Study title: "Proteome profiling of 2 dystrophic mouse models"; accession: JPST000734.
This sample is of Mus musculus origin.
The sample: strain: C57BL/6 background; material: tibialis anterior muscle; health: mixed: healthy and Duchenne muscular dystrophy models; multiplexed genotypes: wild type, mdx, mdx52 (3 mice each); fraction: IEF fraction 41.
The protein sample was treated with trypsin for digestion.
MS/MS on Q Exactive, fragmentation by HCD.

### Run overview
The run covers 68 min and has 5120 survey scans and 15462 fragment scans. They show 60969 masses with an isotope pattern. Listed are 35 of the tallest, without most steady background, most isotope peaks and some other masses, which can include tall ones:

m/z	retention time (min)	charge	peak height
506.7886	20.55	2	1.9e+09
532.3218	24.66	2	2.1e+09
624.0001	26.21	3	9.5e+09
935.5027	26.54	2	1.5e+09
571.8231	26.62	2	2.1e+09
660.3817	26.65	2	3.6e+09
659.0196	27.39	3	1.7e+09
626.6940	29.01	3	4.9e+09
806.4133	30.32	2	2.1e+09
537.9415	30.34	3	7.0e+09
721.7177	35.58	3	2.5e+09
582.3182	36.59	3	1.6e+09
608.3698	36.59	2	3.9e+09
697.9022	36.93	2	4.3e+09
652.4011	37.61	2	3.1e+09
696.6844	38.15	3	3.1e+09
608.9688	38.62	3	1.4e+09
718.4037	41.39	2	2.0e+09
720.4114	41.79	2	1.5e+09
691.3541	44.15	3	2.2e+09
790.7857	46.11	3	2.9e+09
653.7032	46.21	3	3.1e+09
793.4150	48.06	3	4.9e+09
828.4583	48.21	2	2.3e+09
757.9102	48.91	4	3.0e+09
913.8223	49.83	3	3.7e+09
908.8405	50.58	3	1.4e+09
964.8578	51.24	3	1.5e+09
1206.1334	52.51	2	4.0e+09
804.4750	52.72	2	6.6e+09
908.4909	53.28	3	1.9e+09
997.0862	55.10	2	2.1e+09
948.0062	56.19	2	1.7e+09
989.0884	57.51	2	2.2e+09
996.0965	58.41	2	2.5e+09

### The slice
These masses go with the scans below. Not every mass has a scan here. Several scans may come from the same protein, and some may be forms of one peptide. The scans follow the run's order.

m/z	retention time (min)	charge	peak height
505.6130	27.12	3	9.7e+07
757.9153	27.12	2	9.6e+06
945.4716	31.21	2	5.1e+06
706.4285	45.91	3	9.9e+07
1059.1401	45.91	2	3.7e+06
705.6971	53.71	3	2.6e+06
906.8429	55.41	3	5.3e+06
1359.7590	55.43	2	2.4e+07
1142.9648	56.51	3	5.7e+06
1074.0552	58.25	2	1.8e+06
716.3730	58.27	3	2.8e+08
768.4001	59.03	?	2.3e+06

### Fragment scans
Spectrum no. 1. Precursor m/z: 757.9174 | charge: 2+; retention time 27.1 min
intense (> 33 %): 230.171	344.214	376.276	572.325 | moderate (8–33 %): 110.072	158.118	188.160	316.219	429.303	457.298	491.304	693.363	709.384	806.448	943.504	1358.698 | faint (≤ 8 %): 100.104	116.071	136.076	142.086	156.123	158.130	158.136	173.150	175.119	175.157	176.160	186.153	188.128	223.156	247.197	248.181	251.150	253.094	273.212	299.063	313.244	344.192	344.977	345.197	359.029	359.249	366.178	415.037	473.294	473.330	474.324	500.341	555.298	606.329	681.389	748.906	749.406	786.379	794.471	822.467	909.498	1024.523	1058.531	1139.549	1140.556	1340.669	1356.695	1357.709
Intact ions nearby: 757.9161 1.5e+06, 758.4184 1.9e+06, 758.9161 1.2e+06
Sequence: (tmt)-NIDHLSDDK(tmt), probability 99%
From: Troponin T, fast skeletal muscle (Tnnt3, Q9QZ47)
Peak assignments:
376.276  y_1
491.304  y_2
606.329  y_3
693.363  y_4
806.448  y_5
943.504  y_6
1058.531  y_7
344.214  b_1
457.298  b_2
572.325  b_3
709.384  b_4
822.467  b_5
909.498  b_6
1024.523  b_7
1139.549  b_8
359.249  y_1-NH3
473.294  y_2-H2O
555.298  b_3-NH3
316.219  a_1
429.303  a_2
681.389  a_4
794.471  a_5
748.906  precursor-H2O 2+
749.406  precursor-NH3 2+
223.156  internal-HL-CO
251.150  internal-HL
253.094  internal-DH
366.178  internal-IDH
110.072  immonium H
230.171  tag ion
1140.556  b_8 M+1

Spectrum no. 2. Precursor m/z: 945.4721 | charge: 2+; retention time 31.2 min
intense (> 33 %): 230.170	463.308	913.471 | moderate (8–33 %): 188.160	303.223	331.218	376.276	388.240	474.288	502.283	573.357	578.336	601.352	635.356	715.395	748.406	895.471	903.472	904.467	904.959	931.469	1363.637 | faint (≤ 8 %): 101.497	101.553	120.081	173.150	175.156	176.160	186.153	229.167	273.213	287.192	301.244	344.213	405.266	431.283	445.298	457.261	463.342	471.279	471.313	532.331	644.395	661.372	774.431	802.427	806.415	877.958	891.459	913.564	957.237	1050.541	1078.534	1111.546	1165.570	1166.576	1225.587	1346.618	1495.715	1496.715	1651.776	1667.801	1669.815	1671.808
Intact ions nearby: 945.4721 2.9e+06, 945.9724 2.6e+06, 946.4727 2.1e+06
Sequence: (tmt)-TGNVNSEFSM(ox)N(deam)SK(tmt), probability 90%
From: Myosin light chain kinase 2, skeletal/cardiac muscle (Mylk2, Q8VCR8)
Peak assignments:
376.276  y_1
463.308  y_2
578.336  y_3
331.218  b_1
388.240  b_2
502.283  b_3
601.352  b_4
715.395  b_5
802.427  b_6
931.469  b_7
1078.534  b_8
1165.570  b_9
445.298  y_2-H2O
661.372  y_4-CH4SO
748.406  y_5-CH4SO
895.471  y_6-CH4SO
1111.546  y_8-CH4SO
1225.587  y_9-CH4SO
1495.715  y_12-CH4SO
1363.637  b_11-CH4SO
303.223  a_1
474.288  a_3
573.357  a_4
774.431  a_6
903.472  a_7
1050.541  a_8
913.471  precursor-CH4SO 2+
120.081  immonium F
230.170  tag ion
904.467  a_7 M+1
1496.715  y_12-CH4SO M+1

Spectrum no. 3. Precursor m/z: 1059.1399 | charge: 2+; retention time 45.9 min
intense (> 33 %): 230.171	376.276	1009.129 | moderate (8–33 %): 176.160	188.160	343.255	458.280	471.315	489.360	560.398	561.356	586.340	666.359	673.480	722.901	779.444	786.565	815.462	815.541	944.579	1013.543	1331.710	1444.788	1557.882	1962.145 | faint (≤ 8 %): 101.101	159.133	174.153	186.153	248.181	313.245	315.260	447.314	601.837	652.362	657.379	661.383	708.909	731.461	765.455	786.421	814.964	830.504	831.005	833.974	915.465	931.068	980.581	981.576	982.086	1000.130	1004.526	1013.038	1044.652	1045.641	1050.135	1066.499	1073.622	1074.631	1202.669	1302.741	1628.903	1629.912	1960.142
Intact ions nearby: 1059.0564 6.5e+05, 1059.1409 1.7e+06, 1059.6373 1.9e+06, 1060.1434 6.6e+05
Sequence: (tmt)-K(succ)K(tmt)EEEELIALK(tmt), probability 90%
From: Troponin T, fast skeletal muscle (Tnnt3, Q9QZ47) (or a close relative)
Peak assignments:
376.276  y_1
489.360  y_2
560.398  y_3
673.480  y_4
786.565  y_5
1044.652  y_7
1302.741  y_9
830.504  y_10 2+
458.280  b_1
815.541  b_2
944.579  b_3
1073.622  b_4
1202.669  b_5
601.837  b_5 2+
1331.710  b_6
666.359  b_6 2+
1444.788  b_7
722.901  b_7 2+
1557.882  b_8
779.444  b_8 2+
1628.903  b_9
814.964  b_9 2+
1050.135  precursor-H2O 2+
230.171  tag ion
815.462  b_9 2+ M+1
831.005  y_10 2+ M+1

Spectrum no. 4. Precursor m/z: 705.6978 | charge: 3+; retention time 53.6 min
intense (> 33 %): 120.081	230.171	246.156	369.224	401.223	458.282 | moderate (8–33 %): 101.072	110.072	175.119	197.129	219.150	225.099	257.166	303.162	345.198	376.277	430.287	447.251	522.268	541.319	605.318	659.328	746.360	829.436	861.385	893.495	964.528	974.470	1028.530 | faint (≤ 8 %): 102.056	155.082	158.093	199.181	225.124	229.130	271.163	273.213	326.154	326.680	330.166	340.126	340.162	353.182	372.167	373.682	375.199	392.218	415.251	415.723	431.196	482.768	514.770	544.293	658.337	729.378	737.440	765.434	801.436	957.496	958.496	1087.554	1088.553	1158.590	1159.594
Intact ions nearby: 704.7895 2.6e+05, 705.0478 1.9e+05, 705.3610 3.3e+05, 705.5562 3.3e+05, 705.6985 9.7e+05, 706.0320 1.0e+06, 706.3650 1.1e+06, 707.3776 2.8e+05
Sequence: (tmt)-DLM(ox)E(-h2o)LQALIDSHFEAR, probability 90%
From: Troponin T, fast skeletal muscle (Tnnt3, Q9QZ47)
Peak assignments:
175.119  y_1
246.156  y_2
375.199  y_3
522.268  y_4
659.328  y_5
330.166  y_5 2+
746.360  y_6
373.682  y_6 2+
861.385  y_7
431.196  y_7 2+
974.470  y_8
1087.554  y_9
1158.590  y_10
345.198  b_1
458.282  b_2
605.318  b_3
829.436  b_5
957.496  b_6
1028.530  b_7
158.093  y_1-NH3
229.130  y_2-NH3
541.319  b_3-CH4SO
765.434  b_5-CH4SO
893.495  b_6-CH4SO
964.528  b_7-CH4SO
430.287  a_2
801.436  a_5
197.129  internal-E(-h2o)L-CO
225.099  internal-SH
225.124  internal-E(-h2o)L
340.126  internal-DSH
353.182  internal-E(-h2o)LQ
372.167  internal-SHF
101.072  immonium Q
102.056  immonium E
110.072  immonium H
120.081  immonium F
230.171  tag ion
958.496  b_6 M+1
1088.553  y_9 M+1
1159.594  y_10 M+1

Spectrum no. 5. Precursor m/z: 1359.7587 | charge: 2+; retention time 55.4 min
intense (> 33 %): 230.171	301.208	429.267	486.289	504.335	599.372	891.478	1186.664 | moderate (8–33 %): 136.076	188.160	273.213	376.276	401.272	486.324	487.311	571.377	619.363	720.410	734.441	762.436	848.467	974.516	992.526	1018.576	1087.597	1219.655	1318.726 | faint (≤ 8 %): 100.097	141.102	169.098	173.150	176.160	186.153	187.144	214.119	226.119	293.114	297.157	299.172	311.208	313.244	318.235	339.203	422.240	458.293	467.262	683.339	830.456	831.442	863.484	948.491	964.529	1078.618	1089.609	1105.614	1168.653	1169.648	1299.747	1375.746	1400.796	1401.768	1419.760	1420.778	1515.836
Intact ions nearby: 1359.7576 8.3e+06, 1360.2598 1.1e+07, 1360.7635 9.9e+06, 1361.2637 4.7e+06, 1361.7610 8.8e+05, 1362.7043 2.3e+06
Sequence: (tmt)-AQGLYETINVTIPAGIQTDQK(tmt), probability 99%
From: DnaJ homolog subfamily A member 3, mitochondrial (Dnaja3, Q99M87)
Peak assignments:
376.276  y_1
504.335  y_2
619.363  y_3
720.410  y_4
848.467  y_5
1018.576  y_7
1089.609  y_8
1186.664  y_9
1299.747  y_10
1400.796  y_11
301.208  b_1
429.267  b_2
486.289  b_3
599.372  b_4
762.436  b_5
891.478  b_6
992.526  b_7
1105.614  b_8
1219.655  b_9
1318.726  b_10
1419.760  b_11
486.324  y_2-H2O
487.311  y_2-NH3
830.456  y_5-H2O
831.442  y_5-NH3
1168.653  y_9-H2O
1169.648  y_9-NH3
974.516  b_7-H2O
1087.597  b_8-H2O
1401.768  b_11-H2O
1515.836  b_12-NH3
273.213  a_1
401.272  a_2
458.293  a_3
571.377  a_4
734.441  a_5
863.484  a_6
964.529  a_7
141.102  internal-PA-CO
169.098  internal-PA
214.119  internal-NV
226.119  internal-PAG
293.114  internal-YE
299.172  internal-QGL
339.203  internal-IPAG
467.262  internal-PAGIQ
136.076  immonium Y
230.171  tag ion

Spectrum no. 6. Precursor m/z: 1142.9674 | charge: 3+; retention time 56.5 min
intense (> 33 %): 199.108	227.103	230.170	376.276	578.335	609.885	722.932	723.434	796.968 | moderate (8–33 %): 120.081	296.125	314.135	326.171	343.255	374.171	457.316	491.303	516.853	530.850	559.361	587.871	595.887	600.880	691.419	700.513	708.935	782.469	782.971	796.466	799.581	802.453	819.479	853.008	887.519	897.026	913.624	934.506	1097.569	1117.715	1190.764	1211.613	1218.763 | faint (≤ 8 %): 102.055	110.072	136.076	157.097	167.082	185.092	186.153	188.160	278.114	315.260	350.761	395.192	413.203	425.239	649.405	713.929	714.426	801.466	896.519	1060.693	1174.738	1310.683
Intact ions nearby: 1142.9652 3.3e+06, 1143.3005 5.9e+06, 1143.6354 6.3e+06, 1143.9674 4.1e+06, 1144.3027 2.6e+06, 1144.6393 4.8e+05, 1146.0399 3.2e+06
Sequence: (tmt)-LK(tmt)VNFGTPEFLSPEVVNYDQISDK(tmt), probability 99%
From: Myosin light chain kinase 2, skeletal/cardiac muscle (Mylk2, Q8VCR8)
Peak assignments:
376.276  y_1
491.303  y_2
578.335  y_3
691.419  y_4
819.479  y_5
934.506  y_6
1097.569  y_7
1211.613  y_8
1310.683  y_9
343.255  b_1
700.513  b_2
350.761  b_2 2+
799.581  b_3
913.624  b_4
457.316  b_4 2+
1060.693  b_5
530.850  b_5 2+
1117.715  b_6
559.361  b_6 2+
1218.763  b_7
609.885  b_7 2+
722.932  b_9 2+
796.466  b_10 2+
853.008  b_11 2+
896.519  b_12 2+
801.466  y_5-H2O
802.453  y_5-NH3
600.880  b_7-H2O 2+
649.405  b_8-H2O 2+
713.929  b_9-H2O 2+
714.426  b_9-NH3 2+
887.519  b_12-H2O 2+
315.260  a_1
1190.764  a_7
157.097  internal-SP-CO
167.082  internal-SP-H2O
185.092  internal-SP
199.108  internal-TP
227.103  internal-PE
278.114  internal-NY
296.125  internal-SPE-H2O
314.135  internal-SPE
326.171  internal-PEV
374.171  internal-PEF
413.203  internal-SPEV
425.239  internal-PEVV
102.055  immonium E
120.081  immonium F
136.076  immonium Y
230.170  tag ion
723.434  b_9 2+ M+1
796.968  b_10 2+ M+1
897.026  b_12 2+ M+1

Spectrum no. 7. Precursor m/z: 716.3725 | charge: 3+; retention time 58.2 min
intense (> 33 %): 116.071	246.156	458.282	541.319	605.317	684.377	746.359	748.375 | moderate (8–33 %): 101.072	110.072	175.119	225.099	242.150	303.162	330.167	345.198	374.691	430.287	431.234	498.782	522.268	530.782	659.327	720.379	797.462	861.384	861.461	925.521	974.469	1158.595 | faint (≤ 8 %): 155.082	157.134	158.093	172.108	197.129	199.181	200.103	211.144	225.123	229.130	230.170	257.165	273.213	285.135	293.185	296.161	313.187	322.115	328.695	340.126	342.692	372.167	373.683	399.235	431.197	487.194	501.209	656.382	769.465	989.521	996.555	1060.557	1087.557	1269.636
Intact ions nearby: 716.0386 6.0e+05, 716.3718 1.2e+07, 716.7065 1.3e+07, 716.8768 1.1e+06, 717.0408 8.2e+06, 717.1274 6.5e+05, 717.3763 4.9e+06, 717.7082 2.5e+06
Compared with scan 4, the neutral mass is about 32.02 Da heavier. The peaks in common include scan 4's y_5 2+, y_6, y_6 2+, y_7, y_7 2+, y_8, y_9 and y_10. Moved by the same mass: scan 4's b_5 to 861.461, b_6 to 989.521, b_7 to 1060.557.
Sequence: (tmt)-DLM(ox)E(me)LQALIDSHFEAR, probability 90%
From: Troponin T, fast skeletal muscle (Tnnt3, Q9QZ47)
Peak assignments:
175.119  y_1
246.156  y_2
522.268  y_4
659.327  y_5
330.167  y_5 2+
746.359  y_6
373.683  y_6 2+
861.384  y_7
431.197  y_7 2+
974.469  y_8
1087.557  y_9
1158.595  y_10
345.198  b_1
458.282  b_2
605.317  b_3
748.375  b_4
861.461  b_5
989.521  b_6
1060.557  b_7
158.093  y_1-NH3
229.130  y_2-NH3
541.319  b_3-CH4SO
684.377  b_4-CH4SO
797.462  b_5-CH4SO
925.521  b_6-CH4SO
996.555  b_7-CH4SO
430.287  a_2
720.379  a_4
172.108  internal-QA-CO
200.103  internal-QA
225.099  internal-SH
242.150  internal-LQ
285.135  internal-HF
313.187  internal-LQA
322.115  internal-DSH-H2O
340.126  internal-DSH
372.167  internal-SHF
487.194  internal-DSHF
501.209  internal-SHFE
101.072  immonium Q
110.072  immonium H
230.170  tag ion

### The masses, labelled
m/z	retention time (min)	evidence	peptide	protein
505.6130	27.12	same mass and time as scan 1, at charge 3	(tmt)-NIDHLSDDK(tmt)	Tnnt3
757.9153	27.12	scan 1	(tmt)-NIDHLSDDK(tmt)	Tnnt3
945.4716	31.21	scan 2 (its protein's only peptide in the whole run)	(tmt)-TGNVNSEFSM(ox)N(deam)SK(tmt)	Mylk2 (rests on one peptide)
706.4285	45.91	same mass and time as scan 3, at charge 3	(tmt)-K(succ)K(tmt)EEEELIALK(tmt)	Tnnt3 (or a close relative)
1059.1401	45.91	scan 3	(tmt)-K(succ)K(tmt)EEEELIALK(tmt)	Tnnt3 (or a close relative)
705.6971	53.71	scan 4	(tmt)-DLM(ox)E(-h2o)LQALIDSHFEAR	Tnnt3
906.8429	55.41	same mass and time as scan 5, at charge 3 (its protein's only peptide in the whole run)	(tmt)-AQGLYETINVTIPAGIQTDQK(tmt)	Dnaja3 (rests on one peptide)
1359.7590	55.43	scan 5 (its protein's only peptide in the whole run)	(tmt)-AQGLYETINVTIPAGIQTDQK(tmt)	Dnaja3 (rests on one peptide)
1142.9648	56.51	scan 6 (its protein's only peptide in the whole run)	(tmt)-LK(tmt)VNFGTPEFLSPEVVNYDQISDK(tmt)	Mylk2 (rests on one peptide)
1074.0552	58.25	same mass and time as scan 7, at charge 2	(tmt)-DLM(ox)E(me)LQALIDSHFEAR	Tnnt3
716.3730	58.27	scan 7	(tmt)-DLM(ox)E(me)LQALIDSHFEAR	Tnnt3
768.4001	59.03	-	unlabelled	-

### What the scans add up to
- Scans 1, 3, 4 and 7: 3 peptides of Troponin T, fast skeletal muscle (Tnnt3, Q9QZ47). These scans cover residues 81-107 and 201-209 of its 272 residues. 1 of the peptides could also come from a close relative.
- Scans 2 and 6: 2 peptides of Myosin light chain kinase 2, skeletal/cardiac muscle (Mylk2, Q8VCR8). These scans cover residues 293-305 and 456-479 of its 613 residues.